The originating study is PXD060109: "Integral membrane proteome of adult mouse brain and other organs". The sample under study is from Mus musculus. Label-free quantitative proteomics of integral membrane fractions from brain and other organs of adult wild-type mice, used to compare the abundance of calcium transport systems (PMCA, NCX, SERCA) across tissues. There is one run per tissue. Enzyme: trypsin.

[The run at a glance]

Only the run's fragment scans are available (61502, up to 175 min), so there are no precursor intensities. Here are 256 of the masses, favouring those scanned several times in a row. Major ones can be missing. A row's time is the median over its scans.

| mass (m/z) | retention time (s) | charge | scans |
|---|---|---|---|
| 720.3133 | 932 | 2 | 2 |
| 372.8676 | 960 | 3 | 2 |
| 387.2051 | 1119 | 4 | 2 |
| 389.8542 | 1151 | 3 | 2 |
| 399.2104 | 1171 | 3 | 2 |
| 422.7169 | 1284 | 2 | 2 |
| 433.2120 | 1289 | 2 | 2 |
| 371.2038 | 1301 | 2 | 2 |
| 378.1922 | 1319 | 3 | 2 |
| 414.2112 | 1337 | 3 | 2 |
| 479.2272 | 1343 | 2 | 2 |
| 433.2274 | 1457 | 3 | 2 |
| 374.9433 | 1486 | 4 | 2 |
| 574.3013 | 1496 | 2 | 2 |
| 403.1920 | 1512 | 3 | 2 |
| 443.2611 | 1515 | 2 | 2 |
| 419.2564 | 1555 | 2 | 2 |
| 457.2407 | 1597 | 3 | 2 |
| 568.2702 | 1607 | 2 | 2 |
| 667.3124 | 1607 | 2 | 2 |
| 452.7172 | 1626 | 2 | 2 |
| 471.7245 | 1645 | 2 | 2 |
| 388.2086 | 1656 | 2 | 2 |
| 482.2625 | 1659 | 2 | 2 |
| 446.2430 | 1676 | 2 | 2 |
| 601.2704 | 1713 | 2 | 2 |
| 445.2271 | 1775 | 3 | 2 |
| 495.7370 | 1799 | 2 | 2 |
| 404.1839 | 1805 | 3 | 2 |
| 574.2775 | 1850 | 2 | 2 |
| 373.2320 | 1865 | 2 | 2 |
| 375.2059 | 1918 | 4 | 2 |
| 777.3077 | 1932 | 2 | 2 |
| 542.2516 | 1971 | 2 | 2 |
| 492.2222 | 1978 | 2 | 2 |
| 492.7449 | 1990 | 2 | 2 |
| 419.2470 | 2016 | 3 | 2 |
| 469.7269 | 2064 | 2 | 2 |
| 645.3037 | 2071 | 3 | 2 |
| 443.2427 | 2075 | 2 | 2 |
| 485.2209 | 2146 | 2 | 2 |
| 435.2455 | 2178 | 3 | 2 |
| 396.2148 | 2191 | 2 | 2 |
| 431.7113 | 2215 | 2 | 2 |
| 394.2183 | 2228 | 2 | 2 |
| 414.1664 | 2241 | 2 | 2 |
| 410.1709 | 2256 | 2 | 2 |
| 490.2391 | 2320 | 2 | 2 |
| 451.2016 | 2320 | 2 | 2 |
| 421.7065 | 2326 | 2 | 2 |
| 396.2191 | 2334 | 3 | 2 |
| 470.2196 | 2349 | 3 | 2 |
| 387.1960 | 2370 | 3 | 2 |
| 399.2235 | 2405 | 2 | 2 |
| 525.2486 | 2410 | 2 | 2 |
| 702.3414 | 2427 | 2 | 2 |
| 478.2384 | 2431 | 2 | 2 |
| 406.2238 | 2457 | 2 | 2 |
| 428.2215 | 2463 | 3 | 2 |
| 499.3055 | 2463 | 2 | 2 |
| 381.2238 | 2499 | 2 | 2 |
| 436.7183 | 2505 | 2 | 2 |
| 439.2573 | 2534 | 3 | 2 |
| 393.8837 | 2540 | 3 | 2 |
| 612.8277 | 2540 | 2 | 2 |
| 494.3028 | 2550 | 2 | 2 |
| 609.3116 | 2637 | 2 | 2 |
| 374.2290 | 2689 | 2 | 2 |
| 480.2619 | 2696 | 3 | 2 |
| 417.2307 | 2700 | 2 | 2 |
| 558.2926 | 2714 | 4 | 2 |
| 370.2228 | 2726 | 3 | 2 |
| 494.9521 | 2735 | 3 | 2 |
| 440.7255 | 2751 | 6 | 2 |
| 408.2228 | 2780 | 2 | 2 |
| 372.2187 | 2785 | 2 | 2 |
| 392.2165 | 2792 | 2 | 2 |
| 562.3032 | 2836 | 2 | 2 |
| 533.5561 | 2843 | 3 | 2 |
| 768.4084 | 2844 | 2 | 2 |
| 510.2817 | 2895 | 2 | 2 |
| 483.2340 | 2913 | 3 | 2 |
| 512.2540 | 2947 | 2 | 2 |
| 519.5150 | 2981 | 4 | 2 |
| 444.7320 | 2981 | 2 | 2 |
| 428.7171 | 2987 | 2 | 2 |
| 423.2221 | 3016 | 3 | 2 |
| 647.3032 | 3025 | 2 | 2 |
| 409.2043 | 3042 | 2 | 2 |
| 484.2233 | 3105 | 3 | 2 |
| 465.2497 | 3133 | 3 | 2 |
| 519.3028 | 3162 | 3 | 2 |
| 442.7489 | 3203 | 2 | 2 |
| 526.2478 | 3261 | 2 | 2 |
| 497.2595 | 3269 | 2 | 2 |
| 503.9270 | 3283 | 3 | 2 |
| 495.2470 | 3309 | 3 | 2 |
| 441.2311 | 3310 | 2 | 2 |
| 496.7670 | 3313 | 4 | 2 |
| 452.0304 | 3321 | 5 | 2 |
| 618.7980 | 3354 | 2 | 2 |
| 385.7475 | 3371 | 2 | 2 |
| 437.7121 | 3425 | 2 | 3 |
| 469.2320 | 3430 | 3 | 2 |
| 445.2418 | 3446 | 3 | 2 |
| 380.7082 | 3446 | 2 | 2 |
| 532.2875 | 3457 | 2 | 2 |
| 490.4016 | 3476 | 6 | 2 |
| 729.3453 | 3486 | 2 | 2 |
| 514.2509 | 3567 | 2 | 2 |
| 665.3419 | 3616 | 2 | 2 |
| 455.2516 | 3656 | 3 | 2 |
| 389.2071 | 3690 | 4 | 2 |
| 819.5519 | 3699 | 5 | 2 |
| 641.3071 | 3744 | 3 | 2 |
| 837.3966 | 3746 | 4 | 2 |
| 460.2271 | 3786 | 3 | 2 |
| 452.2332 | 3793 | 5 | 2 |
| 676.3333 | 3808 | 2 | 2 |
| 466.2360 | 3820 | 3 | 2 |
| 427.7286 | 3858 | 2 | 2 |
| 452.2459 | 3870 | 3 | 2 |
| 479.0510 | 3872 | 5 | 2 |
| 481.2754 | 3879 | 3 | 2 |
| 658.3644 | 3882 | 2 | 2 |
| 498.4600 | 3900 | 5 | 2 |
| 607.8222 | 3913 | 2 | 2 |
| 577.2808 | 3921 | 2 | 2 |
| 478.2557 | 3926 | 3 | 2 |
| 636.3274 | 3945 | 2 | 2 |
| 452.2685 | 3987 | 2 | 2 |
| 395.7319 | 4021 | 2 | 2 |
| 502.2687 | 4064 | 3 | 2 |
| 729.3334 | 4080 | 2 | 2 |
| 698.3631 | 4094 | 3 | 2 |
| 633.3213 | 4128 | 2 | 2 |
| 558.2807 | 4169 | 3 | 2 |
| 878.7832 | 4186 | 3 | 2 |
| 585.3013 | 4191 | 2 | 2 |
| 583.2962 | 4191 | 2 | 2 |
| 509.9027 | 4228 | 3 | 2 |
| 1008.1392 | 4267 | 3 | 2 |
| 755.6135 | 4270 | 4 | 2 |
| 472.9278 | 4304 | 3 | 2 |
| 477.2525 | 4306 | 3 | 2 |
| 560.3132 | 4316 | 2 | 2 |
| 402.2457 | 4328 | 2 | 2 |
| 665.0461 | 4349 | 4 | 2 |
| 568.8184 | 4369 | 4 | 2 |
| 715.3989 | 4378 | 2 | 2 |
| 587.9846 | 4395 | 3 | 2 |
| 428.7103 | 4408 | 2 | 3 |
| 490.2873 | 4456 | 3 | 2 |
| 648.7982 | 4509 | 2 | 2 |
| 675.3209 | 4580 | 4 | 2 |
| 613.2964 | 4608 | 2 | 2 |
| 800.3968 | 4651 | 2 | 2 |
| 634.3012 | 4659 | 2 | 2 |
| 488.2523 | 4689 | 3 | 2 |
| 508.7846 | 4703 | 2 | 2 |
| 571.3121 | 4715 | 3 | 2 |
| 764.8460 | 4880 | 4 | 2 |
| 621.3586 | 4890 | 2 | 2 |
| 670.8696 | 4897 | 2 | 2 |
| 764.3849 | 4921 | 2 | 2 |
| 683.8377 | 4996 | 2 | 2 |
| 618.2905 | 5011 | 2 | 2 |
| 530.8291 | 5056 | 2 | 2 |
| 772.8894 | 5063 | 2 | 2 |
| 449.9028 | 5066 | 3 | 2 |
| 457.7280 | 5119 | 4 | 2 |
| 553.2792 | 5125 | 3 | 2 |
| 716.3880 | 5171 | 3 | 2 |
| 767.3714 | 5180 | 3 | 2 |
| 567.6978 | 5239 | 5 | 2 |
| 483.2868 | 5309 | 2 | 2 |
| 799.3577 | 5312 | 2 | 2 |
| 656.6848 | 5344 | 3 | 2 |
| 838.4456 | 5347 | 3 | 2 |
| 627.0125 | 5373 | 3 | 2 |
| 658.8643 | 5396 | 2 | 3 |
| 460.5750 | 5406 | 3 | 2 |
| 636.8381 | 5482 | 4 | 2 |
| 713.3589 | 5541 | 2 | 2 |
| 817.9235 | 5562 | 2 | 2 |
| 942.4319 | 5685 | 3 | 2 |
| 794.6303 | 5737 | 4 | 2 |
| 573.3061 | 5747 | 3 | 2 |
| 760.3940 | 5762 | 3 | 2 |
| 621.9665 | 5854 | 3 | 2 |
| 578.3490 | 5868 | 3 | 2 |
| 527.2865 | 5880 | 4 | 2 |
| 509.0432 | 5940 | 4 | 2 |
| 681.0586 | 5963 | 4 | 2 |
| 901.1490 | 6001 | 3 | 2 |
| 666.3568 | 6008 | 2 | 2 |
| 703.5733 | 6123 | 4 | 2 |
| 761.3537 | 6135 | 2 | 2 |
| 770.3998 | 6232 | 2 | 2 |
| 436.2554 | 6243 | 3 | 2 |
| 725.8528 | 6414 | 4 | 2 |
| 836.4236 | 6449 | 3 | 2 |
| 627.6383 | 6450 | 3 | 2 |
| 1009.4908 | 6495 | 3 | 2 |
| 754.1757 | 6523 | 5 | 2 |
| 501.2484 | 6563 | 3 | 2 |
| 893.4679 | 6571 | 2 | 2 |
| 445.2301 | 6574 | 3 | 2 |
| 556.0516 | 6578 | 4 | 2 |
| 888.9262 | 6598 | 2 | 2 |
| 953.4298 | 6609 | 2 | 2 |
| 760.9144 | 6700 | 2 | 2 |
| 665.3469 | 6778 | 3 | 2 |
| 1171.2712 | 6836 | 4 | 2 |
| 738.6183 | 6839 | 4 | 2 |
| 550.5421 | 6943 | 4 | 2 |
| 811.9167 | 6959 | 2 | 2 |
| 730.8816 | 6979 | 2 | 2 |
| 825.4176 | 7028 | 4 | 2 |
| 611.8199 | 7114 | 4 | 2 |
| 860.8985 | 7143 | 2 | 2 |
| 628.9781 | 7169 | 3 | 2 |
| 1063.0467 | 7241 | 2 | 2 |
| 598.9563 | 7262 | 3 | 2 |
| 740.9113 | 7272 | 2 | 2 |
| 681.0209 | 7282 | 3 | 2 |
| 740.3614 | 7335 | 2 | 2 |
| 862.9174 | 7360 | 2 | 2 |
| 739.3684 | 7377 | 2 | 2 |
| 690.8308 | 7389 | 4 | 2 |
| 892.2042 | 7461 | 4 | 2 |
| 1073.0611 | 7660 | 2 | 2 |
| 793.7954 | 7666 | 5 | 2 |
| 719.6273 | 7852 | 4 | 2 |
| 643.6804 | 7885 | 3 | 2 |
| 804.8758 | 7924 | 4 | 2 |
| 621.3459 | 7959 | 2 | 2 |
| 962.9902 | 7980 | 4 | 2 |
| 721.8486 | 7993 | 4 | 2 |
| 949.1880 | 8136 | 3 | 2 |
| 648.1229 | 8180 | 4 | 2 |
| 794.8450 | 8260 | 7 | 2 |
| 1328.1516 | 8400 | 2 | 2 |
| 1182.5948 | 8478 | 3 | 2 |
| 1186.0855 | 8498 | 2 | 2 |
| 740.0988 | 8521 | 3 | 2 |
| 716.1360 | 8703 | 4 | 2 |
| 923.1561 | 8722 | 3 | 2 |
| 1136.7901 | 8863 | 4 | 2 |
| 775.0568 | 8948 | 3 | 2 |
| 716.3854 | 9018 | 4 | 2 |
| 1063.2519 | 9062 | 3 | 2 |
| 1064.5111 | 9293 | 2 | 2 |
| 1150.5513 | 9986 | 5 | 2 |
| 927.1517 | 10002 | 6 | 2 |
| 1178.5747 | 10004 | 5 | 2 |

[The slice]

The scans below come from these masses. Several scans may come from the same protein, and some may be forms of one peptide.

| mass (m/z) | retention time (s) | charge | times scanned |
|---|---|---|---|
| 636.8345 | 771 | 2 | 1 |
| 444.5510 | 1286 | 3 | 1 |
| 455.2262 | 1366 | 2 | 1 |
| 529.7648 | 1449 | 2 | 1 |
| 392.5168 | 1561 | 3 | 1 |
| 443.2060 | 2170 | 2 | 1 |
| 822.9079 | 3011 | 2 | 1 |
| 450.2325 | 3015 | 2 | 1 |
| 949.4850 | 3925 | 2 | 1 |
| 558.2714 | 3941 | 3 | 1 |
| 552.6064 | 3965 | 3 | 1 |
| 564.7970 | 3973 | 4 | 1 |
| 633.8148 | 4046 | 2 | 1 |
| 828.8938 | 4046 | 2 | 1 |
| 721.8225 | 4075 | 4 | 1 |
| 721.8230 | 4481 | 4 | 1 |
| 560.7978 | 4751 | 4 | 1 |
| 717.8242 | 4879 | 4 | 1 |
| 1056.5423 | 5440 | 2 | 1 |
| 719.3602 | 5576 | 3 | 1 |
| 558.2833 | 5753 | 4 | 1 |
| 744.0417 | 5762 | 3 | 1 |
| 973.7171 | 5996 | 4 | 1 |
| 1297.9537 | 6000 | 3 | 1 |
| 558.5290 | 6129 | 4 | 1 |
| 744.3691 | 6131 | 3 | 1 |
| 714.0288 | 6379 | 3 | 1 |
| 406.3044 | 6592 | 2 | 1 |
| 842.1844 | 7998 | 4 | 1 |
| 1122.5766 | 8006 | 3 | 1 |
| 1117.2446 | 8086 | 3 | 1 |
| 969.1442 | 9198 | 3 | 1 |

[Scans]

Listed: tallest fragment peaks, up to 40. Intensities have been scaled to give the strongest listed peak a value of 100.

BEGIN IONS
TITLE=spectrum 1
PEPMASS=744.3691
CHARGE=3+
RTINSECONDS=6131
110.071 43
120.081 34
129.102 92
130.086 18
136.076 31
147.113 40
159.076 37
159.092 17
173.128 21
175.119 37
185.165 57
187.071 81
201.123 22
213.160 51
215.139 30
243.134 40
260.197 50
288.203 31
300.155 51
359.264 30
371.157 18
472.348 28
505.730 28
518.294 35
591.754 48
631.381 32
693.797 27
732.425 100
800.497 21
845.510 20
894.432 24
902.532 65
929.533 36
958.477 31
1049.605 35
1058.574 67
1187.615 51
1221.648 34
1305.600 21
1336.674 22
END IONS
Sequence: N[Deamidated]SLKEANHDGDFGITLTELR, fairly confident
Interpreted peaks: 110.071 = immonium H, 120.081 = immonium F, 173.128 = internal-SL-CO, 175.119 = y_1, 201.123 = internal-SL, 215.139 = internal-IT, 243.134 = internal-EL, 288.203 = y_2, 505.730 = b_9++, 518.294 = y_4, 591.754 = b_11++, 631.381 = y_5, 693.797 = b_13++, 732.425 = y_6, 845.510 = y_7, 894.432 = y_16++, 902.532 = y_8, 958.477 = y_17++, 1049.605 = y_9, 1221.648 = y_11, 1336.674 = y_12

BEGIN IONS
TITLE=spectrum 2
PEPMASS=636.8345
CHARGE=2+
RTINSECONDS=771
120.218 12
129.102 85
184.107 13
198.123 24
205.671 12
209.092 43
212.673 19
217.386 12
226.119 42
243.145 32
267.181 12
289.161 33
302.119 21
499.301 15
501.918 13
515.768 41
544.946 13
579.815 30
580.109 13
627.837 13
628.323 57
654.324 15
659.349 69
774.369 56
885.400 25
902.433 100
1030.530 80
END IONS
Sequence: NKKQDGAIENR, confident
Interpreted peaks: 226.119 = b_2-NH3, 243.145 = b_2, 289.161 = y_2, 499.301 = b_4, 515.768 = y_9++, 579.815 = y_10++, 627.837 = parent-H2O++, 628.323 = parent-NH3++, 654.324 = b_6-NH3, 659.349 = y_6, 774.369 = y_7, 885.400 = y_8-NH3, 902.433 = y_8, 1030.530 = y_9

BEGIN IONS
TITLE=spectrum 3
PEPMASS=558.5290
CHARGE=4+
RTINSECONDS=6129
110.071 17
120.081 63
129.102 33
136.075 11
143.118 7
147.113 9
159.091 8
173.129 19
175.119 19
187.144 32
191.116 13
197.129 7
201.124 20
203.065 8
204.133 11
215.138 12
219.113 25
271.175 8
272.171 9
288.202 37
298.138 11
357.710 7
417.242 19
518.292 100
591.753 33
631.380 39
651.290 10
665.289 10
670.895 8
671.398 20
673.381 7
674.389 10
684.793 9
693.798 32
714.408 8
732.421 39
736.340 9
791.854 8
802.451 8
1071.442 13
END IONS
Same neutral mass as scan 1, in a different charge state and at about the same time. Recurring here: scan 1's b_11++, b_13++, y_1, y_2, y_4, y_5 and y_6.
Sequence: N[Deamidated]SLKEANHDGDFGITLTELR, fairly confident
Interpreted peaks: 110.071 = immonium H, 120.081 = immonium F, 173.129 = internal-SL-CO, 175.119 = y_1, 187.144 = internal-IT-CO, 197.129 = internal-IT-H2O, 201.124 = internal-SL, 203.065 = b_2, 215.138 = internal-IT, 271.175 = y_2-NH3, 288.202 = y_2, 298.138 = b_3-H2O, 357.710 = y_6-H2O++, 417.242 = y_3, 518.292 = y_4, 591.753 = b_11++, 631.380 = y_5, 665.289 = b_12++, 684.793 = b_13-H2O++, 693.798 = b_13++, 714.408 = y_6-H2O, 732.421 = y_6, 791.854 = b_15-H2O++

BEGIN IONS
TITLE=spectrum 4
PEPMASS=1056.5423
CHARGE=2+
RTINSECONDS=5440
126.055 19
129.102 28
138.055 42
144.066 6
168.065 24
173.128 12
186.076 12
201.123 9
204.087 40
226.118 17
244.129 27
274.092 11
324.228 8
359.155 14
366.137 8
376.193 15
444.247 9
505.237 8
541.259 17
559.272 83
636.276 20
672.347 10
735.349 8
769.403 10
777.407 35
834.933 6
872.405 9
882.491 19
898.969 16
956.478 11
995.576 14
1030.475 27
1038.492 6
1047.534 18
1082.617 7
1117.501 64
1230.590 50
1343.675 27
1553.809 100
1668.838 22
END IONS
Sequence: SLDKDPLLLSGTHVMEGSGR, confident
Interpreted peaks: 173.128 = a_2, 201.123 = b_2, 244.129 = internal-DK, 324.228 = internal-PLL, 359.155 = internal-DKD, 376.193 = y_4, 444.247 = b_4, 505.237 = y_5, 541.259 = b_5-H2O, 559.272 = b_5, 636.276 = y_6, 672.347 = y_13++, 735.349 = y_7, 769.403 = b_7, 777.407 = y_15++, 872.405 = y_8, 882.491 = b_8, 898.969 = y_17++, 956.478 = y_18++, 995.576 = b_9, 1030.475 = y_10, 1047.534 = parent-H2O++, 1082.617 = b_10, 1117.501 = y_11, 1230.590 = y_12, 1343.675 = y_13, 1553.809 = y_15, 1668.838 = y_16

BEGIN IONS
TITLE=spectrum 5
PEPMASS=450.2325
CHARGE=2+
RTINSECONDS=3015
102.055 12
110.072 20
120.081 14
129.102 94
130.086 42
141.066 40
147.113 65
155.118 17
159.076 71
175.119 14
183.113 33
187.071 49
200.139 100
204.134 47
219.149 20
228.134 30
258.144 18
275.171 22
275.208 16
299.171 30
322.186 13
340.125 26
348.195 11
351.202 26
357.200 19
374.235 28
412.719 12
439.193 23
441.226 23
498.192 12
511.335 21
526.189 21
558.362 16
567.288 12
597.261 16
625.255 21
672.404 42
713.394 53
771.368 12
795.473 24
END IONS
Sequence: GESDHVKK, confident
Interpreted peaks: 102.055 = immonium E, 110.072 = immonium H, 129.102 = y_1-H2O, 130.086 = y_1-NH3, 147.113 = y_1, 159.076 = a_2, 187.071 = b_2, 275.208 = y_2, 340.125 = internal-SDH, 348.195 = y_6-H2O++, 357.200 = y_6++, 412.719 = y_7-H2O++, 439.193 = internal-SDHV, 441.226 = parent-H2O++, 498.192 = a_5, 511.335 = y_4, 526.189 = b_5, 597.261 = a_6, 625.255 = b_6, 713.394 = y_6

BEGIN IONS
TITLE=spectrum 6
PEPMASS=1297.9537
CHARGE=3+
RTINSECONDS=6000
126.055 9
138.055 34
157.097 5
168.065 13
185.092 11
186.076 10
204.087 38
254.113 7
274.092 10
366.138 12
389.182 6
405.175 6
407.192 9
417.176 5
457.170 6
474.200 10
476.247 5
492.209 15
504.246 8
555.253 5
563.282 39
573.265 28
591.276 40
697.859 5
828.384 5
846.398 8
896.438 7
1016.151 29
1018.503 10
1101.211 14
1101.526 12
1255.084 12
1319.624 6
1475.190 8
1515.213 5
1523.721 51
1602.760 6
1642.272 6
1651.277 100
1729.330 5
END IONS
Sequence: SPSYGVPSAPPTLEGSAEEPFPGGGEGPRPGPSSEQLNR, fairly confident
Interpreted peaks: 157.097 = a_2, 185.092 = b_2, 254.113 = b_3-H2O, 405.175 = internal-PSYG, 407.192 = internal-SYGV, 417.176 = b_4-H2O, 474.200 = b_5-H2O, 492.209 = b_5, 504.246 = internal-PSYGV, 563.282 = a_6, 573.265 = b_6-H2O, 591.276 = b_6, 697.859 = y_13++, 828.384 = b_9-H2O, 846.398 = b_9, 896.438 = y_18++, 1018.503 = y_20++, 1255.084 = y_25++, 1475.190 = y_29++, 1515.213 = y_30-NH3++, 1523.721 = y_30++, 1602.760 = y_32++, 1642.272 = y_33-H2O++, 1651.277 = y_33++, 1729.330 = y_35++

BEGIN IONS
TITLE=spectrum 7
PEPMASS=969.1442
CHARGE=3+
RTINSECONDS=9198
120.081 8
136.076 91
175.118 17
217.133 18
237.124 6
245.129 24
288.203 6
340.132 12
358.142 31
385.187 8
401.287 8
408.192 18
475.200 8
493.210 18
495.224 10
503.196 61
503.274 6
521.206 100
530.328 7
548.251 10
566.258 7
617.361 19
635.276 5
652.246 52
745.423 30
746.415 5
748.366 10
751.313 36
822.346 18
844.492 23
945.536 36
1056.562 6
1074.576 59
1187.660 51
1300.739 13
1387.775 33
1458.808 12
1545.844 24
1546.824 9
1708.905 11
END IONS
Sequence: C[Pyro-carbamidomethyl]LTYMVAMPFYSASLIETVQSEIIR, leaning
Interpreted peaks: 120.081 = immonium F, 136.076 = immonium Y, 175.118 = y_1, 217.133 = internal-PF-CO, 245.129 = internal-PF, 288.203 = y_2, 340.132 = b_3-H2O, 358.142 = b_3, 401.287 = y_3, 408.192 = internal-PFY, 493.210 = a_4, 495.224 = internal-TYMV, 503.196 = b_4-H2O, 521.206 = b_4, 530.328 = y_4, 566.258 = internal-PFYSA, 617.361 = y_5, 652.246 = b_5, 745.423 = y_6, 751.313 = b_6, 822.346 = b_7, 844.492 = y_7, 945.536 = y_8, 1056.562 = y_9-H2O, 1074.576 = y_9, 1187.660 = y_10, 1300.739 = y_11, 1387.775 = y_12, 1458.808 = y_13, 1545.844 = y_14, 1708.905 = y_15

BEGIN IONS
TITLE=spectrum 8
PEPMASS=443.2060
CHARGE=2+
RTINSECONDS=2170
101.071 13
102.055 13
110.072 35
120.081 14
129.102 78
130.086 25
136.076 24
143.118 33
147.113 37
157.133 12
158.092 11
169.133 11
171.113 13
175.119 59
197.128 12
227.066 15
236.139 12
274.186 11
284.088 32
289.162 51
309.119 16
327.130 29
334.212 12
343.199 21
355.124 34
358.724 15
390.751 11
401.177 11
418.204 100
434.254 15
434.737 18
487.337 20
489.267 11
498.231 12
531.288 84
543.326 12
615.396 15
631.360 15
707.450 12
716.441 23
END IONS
Sequence: [Gln->pyro-Glu]-QDGAIENR, confident
Interpreted peaks: 101.071 = immonium Q, 102.055 = immonium E, 158.092 = y_1-NH3, 175.119 = y_1, 227.066 = b_2, 284.088 = b_3, 289.162 = y_2, 327.130 = a_4, 355.124 = b_4, 401.177 = y_3-NH3, 418.204 = y_3, 531.288 = y_4

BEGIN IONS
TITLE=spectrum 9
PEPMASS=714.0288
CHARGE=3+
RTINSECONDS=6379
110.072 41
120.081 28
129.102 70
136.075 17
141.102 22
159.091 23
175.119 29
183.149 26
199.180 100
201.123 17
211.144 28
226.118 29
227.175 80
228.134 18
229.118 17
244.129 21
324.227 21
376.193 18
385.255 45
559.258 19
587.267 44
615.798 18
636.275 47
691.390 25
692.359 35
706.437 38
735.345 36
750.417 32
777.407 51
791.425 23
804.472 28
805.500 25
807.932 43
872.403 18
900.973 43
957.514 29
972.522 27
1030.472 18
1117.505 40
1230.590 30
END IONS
Compared with scan 4, this peptide measures about 27.99 Da heavier. The peaks in common include that scan's y_4, y_6, y_7, y_8, y_10, y_11, y_12 and y_15++. Moved by the same mass: that scan's b_2 to 229.118, b_5 to 587.267.
Sequence: [Formyl]-SLDKDPLLLSGTHVMEGSGR, leaning; else S[Formyl]LDKDPLLLSGTHVMEGSGR, doubtful; else SLDK[Formyl]DPLLLSGTHVMEGSGR, doubtful
Interpreted peaks for the leading candidate: 110.072 = immonium H, 175.119 = y_1, 201.123 = a_2, 229.118 = b_2, 324.227 = internal-PLL, 376.193 = y_4, 559.258 = y_11++, 587.267 = b_5, 615.798 = y_12++, 636.275 = y_6, 735.345 = y_7, 777.407 = y_15++, 872.403 = y_8, 1030.472 = y_10, 1117.505 = y_11, 1230.590 = y_12

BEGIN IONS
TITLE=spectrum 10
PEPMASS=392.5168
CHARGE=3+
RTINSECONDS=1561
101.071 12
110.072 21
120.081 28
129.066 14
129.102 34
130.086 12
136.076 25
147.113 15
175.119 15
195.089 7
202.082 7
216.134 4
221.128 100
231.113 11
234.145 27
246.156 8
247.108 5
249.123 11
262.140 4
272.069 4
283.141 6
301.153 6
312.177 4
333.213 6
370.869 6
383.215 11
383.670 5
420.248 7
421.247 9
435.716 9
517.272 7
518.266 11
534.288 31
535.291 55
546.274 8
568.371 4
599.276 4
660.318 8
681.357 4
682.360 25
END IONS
Sequence: QC[Carbamidomethyl]QVNYHAR, confident
Interpreted peaks: 101.071 = a_1, 110.072 = immonium H, 136.076 = immonium Y, 175.119 = y_1, 246.156 = y_2, 272.069 = b_2-NH3, 383.215 = y_3, 435.716 = y_7-NH3++, 546.274 = y_4, 660.318 = y_5

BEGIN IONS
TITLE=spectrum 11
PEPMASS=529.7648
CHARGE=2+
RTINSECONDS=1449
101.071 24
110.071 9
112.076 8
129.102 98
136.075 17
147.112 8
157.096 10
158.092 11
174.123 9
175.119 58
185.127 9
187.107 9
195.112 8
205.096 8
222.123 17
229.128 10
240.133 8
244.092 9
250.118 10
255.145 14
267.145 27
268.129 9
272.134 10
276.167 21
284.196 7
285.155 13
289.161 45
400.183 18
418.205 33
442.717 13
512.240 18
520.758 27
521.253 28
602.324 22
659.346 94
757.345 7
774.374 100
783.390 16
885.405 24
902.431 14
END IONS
Compared with scan 2, the neutral mass is about 214.14 Da lighter. The peaks in common include scan 2's y_2, y_6, y_7 and y_8. Shifted by that mass: that scan's b_4 to 285.155 (b_2 here).
Sequence: [Formyl]-KQDGAIENR, fairly confident
Interpreted peaks: 101.071 = immonium Q, 129.102 = a_1, 157.096 = b_1, 158.092 = y_1-NH3, 175.119 = y_1, 185.127 = internal-AI, 244.092 = internal-QD, 267.145 = b_2-H2O, 268.129 = b_2-NH3, 272.134 = y_2-NH3, 285.155 = b_2, 289.161 = y_2, 400.183 = b_3, 418.205 = y_3, 520.758 = parent-H2O++, 521.253 = parent-NH3++, 602.324 = y_5, 659.346 = y_6, 757.345 = y_7-NH3, 774.374 = y_7, 885.405 = y_8-NH3, 902.431 = y_8

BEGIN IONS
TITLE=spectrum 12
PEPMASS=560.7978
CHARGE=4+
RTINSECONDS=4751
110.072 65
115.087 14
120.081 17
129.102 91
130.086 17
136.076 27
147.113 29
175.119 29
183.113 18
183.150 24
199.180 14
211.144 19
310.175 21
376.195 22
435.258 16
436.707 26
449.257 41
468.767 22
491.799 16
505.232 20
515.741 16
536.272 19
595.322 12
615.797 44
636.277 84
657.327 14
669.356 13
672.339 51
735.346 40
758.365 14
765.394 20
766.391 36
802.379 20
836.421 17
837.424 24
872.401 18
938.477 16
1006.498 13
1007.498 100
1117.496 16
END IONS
Against scan 4, this peptide measures about 128.09 Da heavier. Shared peaks include that scan's y_4, y_5, y_6, y_7, y_8, y_11 and y_13++.
Sequence: KSLDKDPLLLSGTHVMEGSGR, confident
Interpreted peaks: 110.072 = immonium H, 175.119 = y_1, 183.150 = internal-PL-CO, 211.144 = internal-PL, 376.195 = y_4, 436.707 = y_8++, 449.257 = b_8++, 505.232 = y_5, 515.741 = y_10++, 615.797 = y_12++, 636.277 = y_6, 669.356 = b_6-H2O, 672.339 = y_13++, 735.346 = y_7, 872.401 = y_8, 1117.496 = y_11

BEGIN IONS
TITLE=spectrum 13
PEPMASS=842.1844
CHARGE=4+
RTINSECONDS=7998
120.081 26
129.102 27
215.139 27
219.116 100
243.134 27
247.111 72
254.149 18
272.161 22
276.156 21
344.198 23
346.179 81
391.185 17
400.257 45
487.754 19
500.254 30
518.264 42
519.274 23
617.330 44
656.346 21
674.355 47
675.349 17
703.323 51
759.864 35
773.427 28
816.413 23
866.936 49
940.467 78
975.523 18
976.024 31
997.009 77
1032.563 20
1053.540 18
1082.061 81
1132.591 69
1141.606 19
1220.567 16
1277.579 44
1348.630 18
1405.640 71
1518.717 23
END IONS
Sequence: M[Oxidation]VVTAVGVNSQTGIIFTLLGAGGEEEEKKDEK, confident
Interpreted peaks: 120.081 = immonium F, 129.102 = y_1-H2O, 215.139 = internal-TL, 219.116 = a_2, 247.111 = b_2, 254.149 = internal-VTA-H2O, 272.161 = internal-VTA, 276.156 = y_2, 346.179 = b_3, 391.185 = y_3, 500.254 = b_5-H2O, 518.264 = b_5, 519.274 = y_4, 617.330 = b_6, 656.346 = b_7-H2O, 674.355 = b_7, 703.323 = y_13++, 759.864 = y_14++, 773.427 = b_8, 816.413 = y_15++, 866.936 = y_16++, 940.467 = y_17++, 997.009 = y_18++, 1053.540 = y_19++, 1082.061 = y_20++, 1132.591 = y_21++, 1220.567 = y_10, 1277.579 = y_11, 1348.630 = y_12, 1405.640 = y_13, 1518.717 = y_14

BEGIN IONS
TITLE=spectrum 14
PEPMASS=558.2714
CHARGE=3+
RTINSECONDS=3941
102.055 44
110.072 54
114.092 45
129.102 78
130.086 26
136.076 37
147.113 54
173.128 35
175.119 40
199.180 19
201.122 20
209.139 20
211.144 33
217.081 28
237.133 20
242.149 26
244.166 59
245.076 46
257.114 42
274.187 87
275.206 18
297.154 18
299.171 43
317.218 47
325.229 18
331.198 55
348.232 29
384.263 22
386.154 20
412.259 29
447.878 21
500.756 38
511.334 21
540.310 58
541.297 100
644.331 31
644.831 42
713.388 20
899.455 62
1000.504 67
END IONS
Against scan 5, this peptide measures about 773.34 Da heavier. The peaks in common include scan 5's y_1, y_2, y_4 and y_6.
Sequence: [Formyl]-IDESSLTGESDHVKK, fairly confident
Interpreted peaks: 102.055 = immonium E, 110.072 = immonium H, 114.092 = a_1, 129.102 = y_1-H2O, 130.086 = y_1-NH3, 147.113 = y_1, 257.114 = b_2, 275.206 = y_2, 386.154 = b_3, 500.756 = y_9++, 511.334 = y_4, 644.331 = y_12++, 644.831 = y_12++ iso1, 713.388 = y_6, 899.455 = y_8, 1000.504 = y_9

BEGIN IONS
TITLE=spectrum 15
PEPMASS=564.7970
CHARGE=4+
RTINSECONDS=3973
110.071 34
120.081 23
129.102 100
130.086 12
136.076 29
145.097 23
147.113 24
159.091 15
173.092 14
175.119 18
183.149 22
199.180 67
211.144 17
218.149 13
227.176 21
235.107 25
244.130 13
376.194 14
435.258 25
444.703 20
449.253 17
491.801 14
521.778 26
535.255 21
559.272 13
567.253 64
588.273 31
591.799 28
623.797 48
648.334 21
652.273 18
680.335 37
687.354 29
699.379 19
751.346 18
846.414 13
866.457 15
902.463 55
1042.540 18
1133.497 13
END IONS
Against scan 12, the neutral mass is about 16.00 Da heavier. The peaks in common include that scan's b_8++, y_1 and y_4. Moved by the same mass, divided by the ion's charge: scan 12's y_6 to 652.273, y_7 to 751.346, y_8++ to 444.703, y_11 to 1133.497, y_12++ to 623.797.
Sequence: KSLDKDPLLLSGTHVM[Oxidation]EGSGR, fairly confident
Interpreted peaks: 110.071 = immonium H, 175.119 = y_1, 376.194 = y_4, 444.703 = y_8++, 449.253 = b_8++, 535.255 = y_11-CH4SO++, 567.253 = y_11++, 588.273 = y_6-CH4SO, 591.799 = y_12-CH4SO++, 623.797 = y_12++, 648.334 = y_13-CH4SO++, 652.273 = y_6, 680.335 = y_13++, 751.346 = y_7, 1133.497 = y_11

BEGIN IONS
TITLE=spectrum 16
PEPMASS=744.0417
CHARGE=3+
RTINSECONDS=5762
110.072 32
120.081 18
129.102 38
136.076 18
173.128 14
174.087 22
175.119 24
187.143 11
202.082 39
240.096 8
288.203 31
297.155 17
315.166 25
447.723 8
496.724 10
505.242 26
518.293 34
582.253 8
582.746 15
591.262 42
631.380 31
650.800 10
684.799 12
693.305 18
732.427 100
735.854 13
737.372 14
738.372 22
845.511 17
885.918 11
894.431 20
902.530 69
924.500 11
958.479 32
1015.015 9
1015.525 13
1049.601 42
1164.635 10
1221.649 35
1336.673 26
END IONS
Against scan 1, this peptide measures about 0.98 Da lighter. Shared peaks include that scan's y_5, y_6, y_7, y_8, y_9, y_11, y_12 and y_17++. Moved by the same mass, divided by the ion's charge: that scan's b_9++ to 505.242, b_11++ to 591.262, b_13++ to 693.305.
Sequence: NSLKEANHDGDFGITLTELR, confident
Interpreted peaks: 110.072 = immonium H, 120.081 = immonium F, 174.087 = a_2, 175.119 = y_1, 202.082 = b_2, 288.203 = y_2, 297.155 = b_3-H2O, 315.166 = b_3, 447.723 = b_8++, 496.724 = b_9-NH3++, 505.242 = b_9++, 518.293 = y_4, 582.253 = b_11-H2O++, 582.746 = b_11-NH3++, 591.262 = b_11++, 631.380 = y_5, 684.799 = b_13-NH3++, 693.305 = b_13++, 732.427 = y_6, 737.372 = y_13++, 738.372 = parent-NH3+++, 845.511 = y_7, 885.918 = y_16-NH3++, 902.530 = y_8, 958.479 = y_17++, 1015.015 = y_18++, 1015.525 = y_18++ iso1, 1049.601 = y_9, 1164.635 = y_10, 1221.649 = y_11, 1336.673 = y_12

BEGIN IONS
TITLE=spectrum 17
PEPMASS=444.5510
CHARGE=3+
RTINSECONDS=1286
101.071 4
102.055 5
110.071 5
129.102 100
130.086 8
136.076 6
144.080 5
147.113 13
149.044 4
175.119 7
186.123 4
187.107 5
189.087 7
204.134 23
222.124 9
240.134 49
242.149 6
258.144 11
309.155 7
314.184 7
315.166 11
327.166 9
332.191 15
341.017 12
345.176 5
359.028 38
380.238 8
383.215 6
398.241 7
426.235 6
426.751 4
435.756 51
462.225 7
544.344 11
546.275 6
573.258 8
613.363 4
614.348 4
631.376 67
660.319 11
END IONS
Against scan 10, the neutral mass is about 156.10 Da heavier. Recurring here: that scan's y_1, y_3, y_4 and y_5.
Sequence: RQC[Carbamidomethyl]QVNYHAR, fairly confident
Interpreted peaks: 101.071 = immonium Q, 110.071 = immonium H, 136.076 = immonium Y, 175.119 = y_1, 383.215 = y_3, 546.275 = y_4, 573.258 = b_4, 660.319 = y_5

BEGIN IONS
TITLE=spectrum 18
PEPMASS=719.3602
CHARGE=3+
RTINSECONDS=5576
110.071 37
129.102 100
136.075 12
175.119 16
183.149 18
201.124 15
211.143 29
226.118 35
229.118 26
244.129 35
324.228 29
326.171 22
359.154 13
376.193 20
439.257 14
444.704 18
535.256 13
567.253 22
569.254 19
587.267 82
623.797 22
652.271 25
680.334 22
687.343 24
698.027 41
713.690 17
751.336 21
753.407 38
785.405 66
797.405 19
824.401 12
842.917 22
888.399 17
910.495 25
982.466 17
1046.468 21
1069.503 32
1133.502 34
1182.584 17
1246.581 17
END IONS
Compared with scan 15, this peptide measures about 100.10 Da lighter. Recurring here: scan 15's y_4, y_6, y_7, y_8++, y_11, y_11++, y_12++ and y_13++.
Sequence: [Formyl]-SLDKDPLLLSGTHVM[Oxidation]EGSGR, leaning; else S[Formyl]LDKDPLLLSGTHVM[Oxidation]EGSGR, doubtful
Interpreted peaks for the leading candidate: 110.071 = immonium H, 175.119 = y_1, 183.149 = internal-PL-CO, 201.124 = a_2, 211.143 = internal-PL, 229.118 = b_2, 244.129 = internal-DK, 324.228 = internal-PLL, 326.171 = internal-DPL, 359.154 = internal-DKD, 376.193 = y_4, 439.257 = internal-DPLL, 444.704 = y_8++, 535.256 = y_11-CH4SO++, 567.253 = y_11++, 569.254 = b_5-H2O, 587.267 = b_5, 623.797 = y_12++, 652.271 = y_6, 680.334 = y_13++, 687.343 = y_7-CH4SO, 698.027 = parent-CH4SO+++, 713.690 = parent-NH3+++, 751.336 = y_7, 753.407 = y_15-CH4SO++, 785.405 = y_15++, 797.405 = b_7, 824.401 = y_8-CH4SO, 842.917 = y_16++, 888.399 = y_8, 910.495 = b_8, 982.466 = b_19-H2O++, 1046.468 = y_10, 1069.503 = y_11-CH4SO, 1133.502 = y_11, 1182.584 = y_12-CH4SO, 1246.581 = y_12

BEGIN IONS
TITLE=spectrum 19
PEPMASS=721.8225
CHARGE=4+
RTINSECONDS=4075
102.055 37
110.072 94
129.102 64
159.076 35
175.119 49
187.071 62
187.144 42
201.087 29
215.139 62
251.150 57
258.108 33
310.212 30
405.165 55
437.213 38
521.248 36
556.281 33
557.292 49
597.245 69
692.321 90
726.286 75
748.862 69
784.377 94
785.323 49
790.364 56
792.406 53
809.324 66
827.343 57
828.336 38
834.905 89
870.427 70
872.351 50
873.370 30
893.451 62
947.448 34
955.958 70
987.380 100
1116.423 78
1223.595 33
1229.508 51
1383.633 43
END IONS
Sequence: HLDAC[Carbamidomethyl]ETM[Oxidation]GNATAIC[Carbamidomethyl]SDKTGTLTMNR, confident
Interpreted peaks: 102.055 = immonium E, 110.072 = immonium H, 159.076 = internal-TG, 175.119 = y_1, 187.071 = internal-DA, 187.144 = internal-TL-CO, 215.139 = internal-TL, 251.150 = b_2, 405.165 = b_7-H2O++, 437.213 = b_4, 521.248 = y_4, 597.245 = b_5, 692.321 = y_12++, 726.286 = b_6, 748.862 = y_13++, 784.377 = y_14++, 792.406 = y_7, 809.324 = b_7-H2O, 827.343 = b_7, 834.905 = y_15++, 870.427 = y_16++, 893.451 = y_8, 947.448 = y_18-NH3++, 955.958 = y_18++, 1223.595 = y_11, 1383.633 = y_12

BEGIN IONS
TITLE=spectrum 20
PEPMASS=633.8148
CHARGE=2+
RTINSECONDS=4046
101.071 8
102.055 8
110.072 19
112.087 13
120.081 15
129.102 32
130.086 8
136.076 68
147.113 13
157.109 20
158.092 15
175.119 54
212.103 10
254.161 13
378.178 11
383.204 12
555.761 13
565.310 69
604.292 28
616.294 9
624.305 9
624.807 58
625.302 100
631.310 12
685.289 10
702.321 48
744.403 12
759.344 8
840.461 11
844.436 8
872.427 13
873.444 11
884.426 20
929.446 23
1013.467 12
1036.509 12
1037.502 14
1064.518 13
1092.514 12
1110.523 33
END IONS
Sequence: RPEGFDGLGYR, confident
Interpreted peaks: 102.055 = immonium E, 112.087 = immonium R-NH3, 120.081 = immonium F, 136.076 = immonium Y, 157.109 = y_1-H2O, 158.092 = y_1-NH3, 175.119 = y_1, 254.161 = b_2, 378.178 = y_3-NH3, 383.204 = b_3, 555.761 = y_10++, 565.310 = y_5, 624.807 = parent-H2O++, 625.302 = parent-NH3++, 685.289 = b_6-NH3, 702.321 = b_6, 759.344 = b_7, 844.436 = a_8, 872.427 = b_8, 884.426 = y_8, 929.446 = b_9, 1013.467 = y_9, 1064.518 = a_10, 1092.514 = b_10, 1110.523 = y_10

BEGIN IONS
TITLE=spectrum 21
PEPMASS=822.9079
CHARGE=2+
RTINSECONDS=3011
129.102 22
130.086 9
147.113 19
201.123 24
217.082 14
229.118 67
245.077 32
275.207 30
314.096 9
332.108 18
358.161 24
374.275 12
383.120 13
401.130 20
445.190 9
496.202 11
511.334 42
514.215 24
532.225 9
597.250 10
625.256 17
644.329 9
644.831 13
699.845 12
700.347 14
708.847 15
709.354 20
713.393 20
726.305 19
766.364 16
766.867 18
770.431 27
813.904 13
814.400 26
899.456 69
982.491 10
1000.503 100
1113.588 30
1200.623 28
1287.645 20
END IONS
Compared with scan 14, the neutral mass is about 27.99 Da lighter. The peaks in common include scan 14's y_1, y_2, y_4, y_6, y_8, y_9 and y_12++. Moved by the same mass: scan 14's b_2 to 229.118, b_3 to 358.161.
Sequence: IDESSLTGESDHVKK, confident
Interpreted peaks: 129.102 = y_1-H2O, 130.086 = y_1-NH3, 147.113 = y_1, 201.123 = a_2, 217.082 = internal-ES, 229.118 = b_2, 245.077 = internal-DE, 275.207 = y_2, 314.096 = internal-DES-H2O, 332.108 = internal-DES, 358.161 = b_3, 374.275 = y_3, 445.190 = b_4, 511.334 = y_4, 514.215 = b_5-H2O, 532.225 = b_5, 644.329 = y_12++, 644.831 = y_12++ iso1, 699.845 = y_13-H2O++, 700.347 = y_13-H2O++ iso1, 708.847 = y_13++, 709.354 = y_13++ iso1, 713.393 = y_6, 766.364 = y_14++, 766.867 = y_14++ iso1, 813.904 = parent-H2O++, 814.400 = parent-NH3++, 899.456 = y_8, 982.491 = y_9-H2O, 1000.503 = y_9, 1113.588 = y_10, 1200.623 = y_11, 1287.645 = y_12

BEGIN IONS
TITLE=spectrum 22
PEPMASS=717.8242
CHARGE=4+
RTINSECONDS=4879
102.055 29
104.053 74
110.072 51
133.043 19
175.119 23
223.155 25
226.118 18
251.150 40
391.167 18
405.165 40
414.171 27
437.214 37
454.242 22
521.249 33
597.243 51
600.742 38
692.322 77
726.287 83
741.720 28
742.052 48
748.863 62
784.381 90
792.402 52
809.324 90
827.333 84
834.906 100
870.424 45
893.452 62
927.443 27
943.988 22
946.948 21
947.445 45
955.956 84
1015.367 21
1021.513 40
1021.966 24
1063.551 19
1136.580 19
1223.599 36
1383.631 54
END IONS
Relative to scan 19, this peptide measures about 15.99 Da lighter. The peaks in common include scan 19's y_11, y_12, y_12++, y_13++, y_14++, y_15++, y_16++ and y_18++.
Sequence: HLDAC[Carbamidomethyl]ETMGNATAIC[Carbamidomethyl]SDKTGTLTMNR, confident
Interpreted peaks: 102.055 = immonium E, 104.053 = immonium M, 110.072 = immonium H, 133.043 = immonium C(cam), 175.119 = y_1, 223.155 = a_2, 251.150 = b_2, 405.165 = b_7-H2O++, 414.171 = b_7++, 437.214 = b_4, 521.249 = y_4, 597.243 = b_5, 600.742 = b_11++, 692.322 = y_12++, 726.287 = b_6, 748.863 = y_13++, 784.381 = y_14++, 792.402 = y_7, 809.324 = b_7-H2O, 827.333 = b_7, 834.906 = y_15++, 870.424 = y_16++, 893.452 = y_8, 927.443 = y_17++, 946.948 = y_18-H2O++, 947.445 = y_18-NH3++, 955.956 = y_18++, 1136.580 = y_10, 1223.599 = y_11, 1383.631 = y_12

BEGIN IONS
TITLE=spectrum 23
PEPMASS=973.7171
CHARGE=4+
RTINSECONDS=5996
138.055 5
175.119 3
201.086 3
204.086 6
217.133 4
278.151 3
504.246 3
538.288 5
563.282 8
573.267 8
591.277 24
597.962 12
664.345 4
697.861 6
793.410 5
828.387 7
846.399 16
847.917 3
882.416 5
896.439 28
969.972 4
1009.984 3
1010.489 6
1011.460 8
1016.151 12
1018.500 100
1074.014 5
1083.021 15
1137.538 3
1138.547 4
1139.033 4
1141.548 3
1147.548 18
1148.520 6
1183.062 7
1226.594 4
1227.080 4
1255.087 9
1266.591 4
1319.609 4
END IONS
The same neutral mass as scan 6, at another charge and at about the same time. The peaks in common include that scan's b_6, b_9, y_13++, y_18++, y_20++ and y_25++.
Sequence: SPSYGVPSAPPTLEGSAEEPFPGGGEGPRPGPSSEQLNR, fairly confident
Interpreted peaks: 175.119 = y_1, 201.086 = internal-AE, 504.246 = internal-PSYGV, 538.288 = internal-PPTLE, 563.282 = a_6, 573.267 = b_6-H2O, 591.277 = b_6, 597.962 = y_18+++, 697.861 = y_13++, 828.387 = b_9-H2O, 846.399 = b_9, 847.917 = y_17++, 896.439 = y_18++, 969.972 = y_19++, 1009.984 = y_20-NH3++, 1010.489 = y_20-NH3++ iso1, 1016.151 = y_30+++, 1018.500 = y_20++, 1074.014 = y_21-H2O++, 1083.021 = y_21++, 1138.547 = y_22-H2O++, 1139.033 = y_22-NH3++, 1141.548 = b_12, 1147.548 = y_22++, 1183.062 = y_23++, 1255.087 = y_25++, 1319.609 = y_26++

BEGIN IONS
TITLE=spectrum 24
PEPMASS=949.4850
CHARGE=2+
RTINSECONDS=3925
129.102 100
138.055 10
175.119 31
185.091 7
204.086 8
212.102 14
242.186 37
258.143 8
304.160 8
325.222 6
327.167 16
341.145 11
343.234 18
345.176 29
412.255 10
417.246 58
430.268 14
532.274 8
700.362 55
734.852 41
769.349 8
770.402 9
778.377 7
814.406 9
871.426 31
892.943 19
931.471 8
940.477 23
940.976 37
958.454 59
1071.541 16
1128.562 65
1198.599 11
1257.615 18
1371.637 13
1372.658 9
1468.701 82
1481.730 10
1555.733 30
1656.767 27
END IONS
Sequence: LKTSPNEGLSGNPADLER, confident
Interpreted peaks: 175.119 = y_1, 185.091 = internal-SP, 212.102 = internal-PN, 242.186 = b_2, 258.143 = internal-GLS, 304.160 = y_2, 325.222 = b_3-H2O, 341.145 = internal-PNE, 343.234 = b_3, 412.255 = b_4-H2O, 417.246 = y_3, 430.268 = b_4, 532.274 = y_4, 700.362 = y_6, 734.852 = y_14++, 770.402 = b_7, 778.377 = y_15++, 814.406 = y_7, 871.426 = y_8, 892.943 = y_17++, 940.477 = parent-H2O++, 940.976 = parent-NH3++, 958.454 = y_9, 1071.541 = y_10, 1128.562 = y_11, 1198.599 = b_12, 1257.615 = y_12, 1371.637 = y_13, 1468.701 = y_14, 1481.730 = b_15, 1555.733 = y_15, 1656.767 = y_16

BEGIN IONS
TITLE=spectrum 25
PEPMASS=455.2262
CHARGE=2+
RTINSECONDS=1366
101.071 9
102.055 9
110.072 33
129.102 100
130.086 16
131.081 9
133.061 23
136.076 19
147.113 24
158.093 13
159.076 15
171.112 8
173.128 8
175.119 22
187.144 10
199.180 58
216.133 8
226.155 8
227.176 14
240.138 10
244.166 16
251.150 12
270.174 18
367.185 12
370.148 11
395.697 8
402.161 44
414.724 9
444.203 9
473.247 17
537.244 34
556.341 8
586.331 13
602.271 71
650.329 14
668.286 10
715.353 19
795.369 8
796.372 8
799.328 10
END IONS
Sequence: TGTLTM[Oxidation]NR, confident
Interpreted peaks: 131.081 = a_2, 158.093 = y_1-NH3, 159.076 = b_2, 175.119 = y_1, 367.185 = y_6-H2O++, 395.697 = y_7-H2O++, 473.247 = y_4-CH4SO, 537.244 = y_4, 586.331 = y_5-CH4SO, 650.329 = y_5

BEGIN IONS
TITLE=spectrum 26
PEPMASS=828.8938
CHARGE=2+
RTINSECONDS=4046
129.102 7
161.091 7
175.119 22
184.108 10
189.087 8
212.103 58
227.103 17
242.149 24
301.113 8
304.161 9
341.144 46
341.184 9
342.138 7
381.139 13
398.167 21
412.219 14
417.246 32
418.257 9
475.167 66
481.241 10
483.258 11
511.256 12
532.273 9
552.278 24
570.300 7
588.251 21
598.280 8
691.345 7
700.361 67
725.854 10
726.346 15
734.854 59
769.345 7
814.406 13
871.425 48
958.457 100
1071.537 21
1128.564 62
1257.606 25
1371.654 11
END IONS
Compared with scan 24, the neutral mass is about 241.18 Da lighter. Recurring here: that scan's y_7, y_8, y_9, y_10, y_11, y_12, y_13 and y_14++. Moved by the same mass: scan 24's b_4 to 189.087 (b_2 here).
Sequence: TSPNEGLSGNPADLER, confident
Interpreted peaks: 161.091 = a_2, 175.119 = y_1, 184.108 = internal-PN-CO, 189.087 = b_2, 212.103 = internal-PN, 301.113 = internal-NEG, 304.161 = y_2, 341.144 = internal-PNE, 398.167 = internal-PNEG, 417.246 = y_3, 532.273 = y_4, 598.280 = internal-PNEGLS, 700.361 = y_6, 725.854 = y_14-H2O++, 726.346 = y_14-NH3++, 734.854 = y_14++, 814.406 = y_7, 871.425 = y_8, 958.457 = y_9, 1071.537 = y_10, 1128.564 = y_11, 1257.606 = y_12, 1371.654 = y_13

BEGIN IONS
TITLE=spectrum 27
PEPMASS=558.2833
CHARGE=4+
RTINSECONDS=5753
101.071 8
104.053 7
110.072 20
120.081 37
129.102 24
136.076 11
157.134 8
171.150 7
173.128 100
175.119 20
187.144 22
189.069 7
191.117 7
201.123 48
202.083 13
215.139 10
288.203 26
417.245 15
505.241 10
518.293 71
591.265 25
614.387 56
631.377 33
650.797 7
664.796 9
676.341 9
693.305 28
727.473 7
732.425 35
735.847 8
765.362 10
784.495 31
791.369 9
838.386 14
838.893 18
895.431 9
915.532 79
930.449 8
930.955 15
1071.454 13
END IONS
Same neutral mass as scan 16, in a different charge state and at about the same time. Recurring here: that scan's b_9++, b_11++, b_13++, y_1, y_2, y_4, y_5 and y_6.
Sequence: NSLKEANHDGDFGITLTELR, confident
Interpreted peaks: 110.072 = immonium H, 120.081 = immonium F, 175.119 = y_1, 202.083 = b_2, 288.203 = y_2, 417.245 = y_3, 505.241 = b_9++, 518.293 = y_4, 591.265 = b_11++, 631.377 = y_5, 664.796 = b_12++, 693.305 = b_13++, 732.425 = y_6, 791.369 = b_15-H2O++

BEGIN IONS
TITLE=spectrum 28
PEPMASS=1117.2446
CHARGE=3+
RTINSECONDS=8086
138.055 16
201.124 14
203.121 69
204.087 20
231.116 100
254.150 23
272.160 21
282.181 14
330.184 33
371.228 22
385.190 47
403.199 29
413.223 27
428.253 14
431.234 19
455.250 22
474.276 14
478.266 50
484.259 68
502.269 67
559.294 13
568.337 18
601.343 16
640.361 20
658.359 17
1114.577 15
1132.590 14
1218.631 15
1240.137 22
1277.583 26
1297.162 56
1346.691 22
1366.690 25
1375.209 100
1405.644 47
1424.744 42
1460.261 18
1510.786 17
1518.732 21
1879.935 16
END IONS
Compared with scan 13, this peptide measures about 16.00 Da lighter. Recurring here: scan 13's y_11, y_13, y_14 and y_21++. Moved by the same mass: scan 13's b_2 to 231.116, b_3 to 330.184, b_5 to 502.269, b_6 to 601.343, b_7 to 658.359.
Sequence: MVVTAVGVNSQTGIIFTLLGAGGEEEEKKDEK, fairly confident
Interpreted peaks: 201.124 = internal-VT, 203.121 = a_2, 231.116 = b_2, 254.150 = internal-VTA-H2O, 272.160 = internal-VTA, 330.184 = b_3, 371.228 = internal-VVTA, 413.223 = b_4-H2O, 431.234 = b_4, 474.276 = a_5, 484.259 = b_5-H2O, 502.269 = b_5, 601.343 = b_6, 640.361 = b_7-H2O, 658.359 = b_7, 1132.590 = y_21++, 1240.137 = y_23++, 1277.583 = y_11, 1297.162 = y_24++, 1346.691 = y_25++, 1366.690 = y_26-NH3++, 1375.209 = y_26++, 1405.644 = y_13, 1424.744 = y_27++, 1460.261 = y_28++, 1510.786 = y_29++, 1518.732 = y_14, 1879.935 = y_17

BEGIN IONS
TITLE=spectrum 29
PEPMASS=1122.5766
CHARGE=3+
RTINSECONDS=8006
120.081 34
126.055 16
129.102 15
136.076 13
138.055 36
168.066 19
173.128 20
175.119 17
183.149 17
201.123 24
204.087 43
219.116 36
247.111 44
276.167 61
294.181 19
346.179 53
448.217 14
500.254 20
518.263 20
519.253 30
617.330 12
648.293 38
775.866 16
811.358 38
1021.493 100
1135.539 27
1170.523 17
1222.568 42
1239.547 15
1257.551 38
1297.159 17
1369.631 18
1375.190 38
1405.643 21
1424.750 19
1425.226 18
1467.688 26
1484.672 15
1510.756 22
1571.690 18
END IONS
Same neutral mass as scan 13, in a different charge state and at about the same time. Shared peaks include that scan's b_2, b_3, b_5, b_6 and y_13.
Sequence: M[Oxidation]VVTAVGVNSQTGIIFTLLGAGGEEEEKKDEK, tentative
Interpreted peaks: 120.081 = immonium F, 129.102 = y_1-H2O, 219.116 = a_2, 247.111 = b_2, 346.179 = b_3, 500.254 = b_5-H2O, 518.263 = b_5, 617.330 = b_6, 1297.159 = y_24++, 1375.190 = y_26++, 1405.643 = y_13, 1424.750 = y_27++, 1510.756 = y_29++

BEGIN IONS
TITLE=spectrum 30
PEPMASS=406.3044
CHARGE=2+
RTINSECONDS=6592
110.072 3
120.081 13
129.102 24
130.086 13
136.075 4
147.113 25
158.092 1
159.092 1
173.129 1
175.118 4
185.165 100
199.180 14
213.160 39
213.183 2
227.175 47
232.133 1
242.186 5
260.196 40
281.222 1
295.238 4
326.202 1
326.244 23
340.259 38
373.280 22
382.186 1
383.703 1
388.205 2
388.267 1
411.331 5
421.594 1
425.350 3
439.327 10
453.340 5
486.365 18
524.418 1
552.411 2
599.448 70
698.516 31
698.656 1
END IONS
Sequence: IVLLILK, leaning; else IVILLLK, doubtful
Interpreted peaks for the leading candidate: 129.102 = y_1-H2O, 130.086 = y_1-NH3, 147.113 = y_1, 185.165 = a_2, 199.180 = internal-LL-CO, 213.160 = b_2, 227.175 = internal-LL, 242.186 = y_2-H2O, 260.196 = y_2, 326.244 = b_3, 340.259 = internal-LLI, 373.280 = y_3, 411.331 = a_4, 439.327 = b_4, 453.340 = internal-LLIL, 486.365 = y_4, 524.418 = a_5, 552.411 = b_5, 599.448 = y_5, 698.516 = y_6

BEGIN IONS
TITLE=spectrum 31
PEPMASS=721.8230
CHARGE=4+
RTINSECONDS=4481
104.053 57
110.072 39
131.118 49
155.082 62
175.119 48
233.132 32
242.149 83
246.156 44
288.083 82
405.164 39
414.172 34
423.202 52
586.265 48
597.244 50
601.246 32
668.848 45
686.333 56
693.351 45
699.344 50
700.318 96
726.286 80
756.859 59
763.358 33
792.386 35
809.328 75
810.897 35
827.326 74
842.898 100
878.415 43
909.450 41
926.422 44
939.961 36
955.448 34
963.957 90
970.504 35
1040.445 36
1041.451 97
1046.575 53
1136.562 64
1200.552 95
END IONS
Same precursor as scan 19, but 7 min later. A modification may sit on another residue here, which would move the fragments between the two sites. The peaks in common include that scan's b_5, b_6, b_7 and y_1.
Sequence: HLDAC[Carbamidomethyl]ETMGNATAIC[Carbamidomethyl]SDKTGTLTM[Oxidation]NR, fairly confident
Interpreted peaks: 104.053 = immonium M, 110.072 = immonium H, 175.119 = y_1, 405.164 = b_7-H2O++, 414.172 = b_7++, 597.244 = b_5, 700.318 = y_12++, 726.286 = b_6, 756.859 = y_13++, 763.358 = y_21+++, 792.386 = y_14++, 809.328 = b_7-H2O, 827.326 = b_7, 842.898 = y_15++, 878.415 = y_16++, 909.450 = y_8, 926.422 = y_17-H2O++, 955.448 = y_18-NH3++, 963.957 = y_18++
Looks chimeric with: IQDDGTLLYTM[Oxidation]R (2+), giving 242.149 = b_2, 423.202 = y_3, 586.265 = y_4, 699.344 = y_5, 970.504 = y_8, 1200.552 = y_10

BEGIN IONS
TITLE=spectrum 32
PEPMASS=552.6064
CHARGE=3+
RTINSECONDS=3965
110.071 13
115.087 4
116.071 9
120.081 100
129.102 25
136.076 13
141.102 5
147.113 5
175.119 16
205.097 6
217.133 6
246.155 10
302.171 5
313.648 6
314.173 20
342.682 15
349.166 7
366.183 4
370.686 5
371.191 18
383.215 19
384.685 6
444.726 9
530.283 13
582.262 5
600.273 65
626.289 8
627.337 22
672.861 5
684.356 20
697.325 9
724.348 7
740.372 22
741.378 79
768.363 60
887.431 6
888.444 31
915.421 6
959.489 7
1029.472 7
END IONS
Sequence: GGVRDDPAFGGPFHAR, confident
Interpreted peaks: 110.071 = immonium H, 120.081 = immonium F, 175.119 = y_1, 205.097 = internal-FG, 246.155 = y_2, 314.173 = y_5++, 342.682 = y_6++, 349.166 = b_7++, 366.183 = y_3-NH3, 371.191 = y_7++, 383.215 = y_3, 384.685 = b_8++, 444.726 = y_8++, 530.283 = y_4, 582.262 = b_6-H2O, 600.273 = b_6, 627.337 = y_5, 684.356 = y_6, 697.325 = b_7, 724.348 = y_7-NH3, 740.372 = a_8, 741.378 = y_7, 768.363 = b_8, 887.431 = a_9, 888.444 = y_8, 915.421 = b_9, 959.489 = y_9, 1029.472 = b_11

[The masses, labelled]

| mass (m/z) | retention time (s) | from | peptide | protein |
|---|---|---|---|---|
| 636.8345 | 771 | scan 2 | NKKQDGAIENR | Atp2b1 |
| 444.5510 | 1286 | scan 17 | RQC[Carbamidomethyl]QVNYHAR | Slc25a46 |
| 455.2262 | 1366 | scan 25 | TGTLTM[Oxidation]NR | Atp2b1 (or a close relative) |
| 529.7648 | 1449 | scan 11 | [Formyl]-KQDGAIENR | Atp2b1 |
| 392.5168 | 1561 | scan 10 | QC[Carbamidomethyl]QVNYHAR | Slc25a46 |
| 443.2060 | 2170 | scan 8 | [Gln->pyro-Glu]-QDGAIENR | Atp2b1 |
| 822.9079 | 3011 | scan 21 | IDESSLTGESDHVKK | Atp2b1 (or a close relative) |
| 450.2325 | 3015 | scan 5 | GESDHVKK | Atp2b1 (or a close relative) |
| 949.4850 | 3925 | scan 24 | LKTSPNEGLSGNPADLER | Atp2b1 |
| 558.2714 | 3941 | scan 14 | [Formyl]-IDESSLTGESDHVKK | Atp2b1 (or a close relative) |
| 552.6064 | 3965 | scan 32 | GGVRDDPAFGGPFHAR | Slc25a46 |
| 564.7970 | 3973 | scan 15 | KSLDKDPLLLSGTHVM[Oxidation]EGSGR | Atp2b1 |
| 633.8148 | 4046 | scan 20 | RPEGFDGLGYR | Slc25a46 |
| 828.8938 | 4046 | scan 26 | TSPNEGLSGNPADLER | Atp2b1 |
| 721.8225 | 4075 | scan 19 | HLDAC[Carbamidomethyl]ETM[Oxidation]GNATAIC[Carbamidomethyl]SDKTGTLTMNR | Atp2b1 (or a close relative) |
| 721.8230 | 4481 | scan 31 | HLDAC[Carbamidomethyl]ETMGNATAIC[Carbamidomethyl]SDKTGTLTM[Oxidation]NR | Atp2b1 (or a close relative) |
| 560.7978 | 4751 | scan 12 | KSLDKDPLLLSGTHVMEGSGR | Atp2b1 |
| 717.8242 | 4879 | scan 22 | HLDAC[Carbamidomethyl]ETMGNATAIC[Carbamidomethyl]SDKTGTLTMNR | Atp2b1 (or a close relative) |
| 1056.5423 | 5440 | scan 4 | SLDKDPLLLSGTHVMEGSGR | Atp2b1 |
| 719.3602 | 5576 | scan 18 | [Formyl]-SLDKDPLLLSGTHVM[Oxidation]EGSGR (site uncertain) | Atp2b1 |
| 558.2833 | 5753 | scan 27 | NSLKEANHDGDFGITLTELR | Atp2b1 |
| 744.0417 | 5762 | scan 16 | NSLKEANHDGDFGITLTELR | Atp2b1 |
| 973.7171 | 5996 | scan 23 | SPSYGVPSAPPTLEGSAEEPFPGGGEGPRPGPSSEQLNR | Slc25a46 |
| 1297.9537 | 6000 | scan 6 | SPSYGVPSAPPTLEGSAEEPFPGGGEGPRPGPSSEQLNR | Slc25a46 |
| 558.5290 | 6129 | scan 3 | N[Deamidated]SLKEANHDGDFGITLTELR | Atp2b1 |
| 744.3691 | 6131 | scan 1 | N[Deamidated]SLKEANHDGDFGITLTELR | Atp2b1 |
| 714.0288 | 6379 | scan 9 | [Formyl]-SLDKDPLLLSGTHVMEGSGR (site uncertain) | Atp2b1 |
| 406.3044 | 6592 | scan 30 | IVLLILK (I or L uncertain) | Slc25a46 (or a close relative) |
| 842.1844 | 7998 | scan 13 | M[Oxidation]VVTAVGVNSQTGIIFTLLGAGGEEEEKKDEK | Atp2b1 |
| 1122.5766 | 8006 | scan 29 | M[Oxidation]VVTAVGVNSQTGIIFTLLGAGGEEEEKKDEK (uncertain) | Atp2b1, if the peptide is right |
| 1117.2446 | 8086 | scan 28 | MVVTAVGVNSQTGIIFTLLGAGGEEEEKKDEK | Atp2b1 |
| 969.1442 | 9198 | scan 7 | C[Pyro-carbamidomethyl]LTYMVAMPFYSASLIETVQSEIIR (uncertain) | Slc25a46, if the peptide is right |

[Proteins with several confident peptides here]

- Scans 1, 2, 3, 4, 5, 8, 9, 11, 12, 13, 14, 15, 16, 18, 19, 21, 22, 24, 25, 26, 27, 28 and 31: 13 peptides of Plasma membrane calcium-transporting ATPase 1 (Atp2b1, G5E829). These scans cover residues 16-35, 63-80, 238-304, 310-320 and 459-484 of its 1220 residues. 4 of the peptides could also come from a close relative. Scan 29 may belong here too.
- Scans 6, 10, 17, 20, 23, 30 and 32: 6 peptides of Mitochondrial outer membrane protein SLC25A46 (Slc25a46, Q9CQS4). These scans cover residues 5-31, 61-99, 125-134 and 285-291 of its 418 residues. 1 of the peptides could also come from a close relative. Scan 7 may belong here too.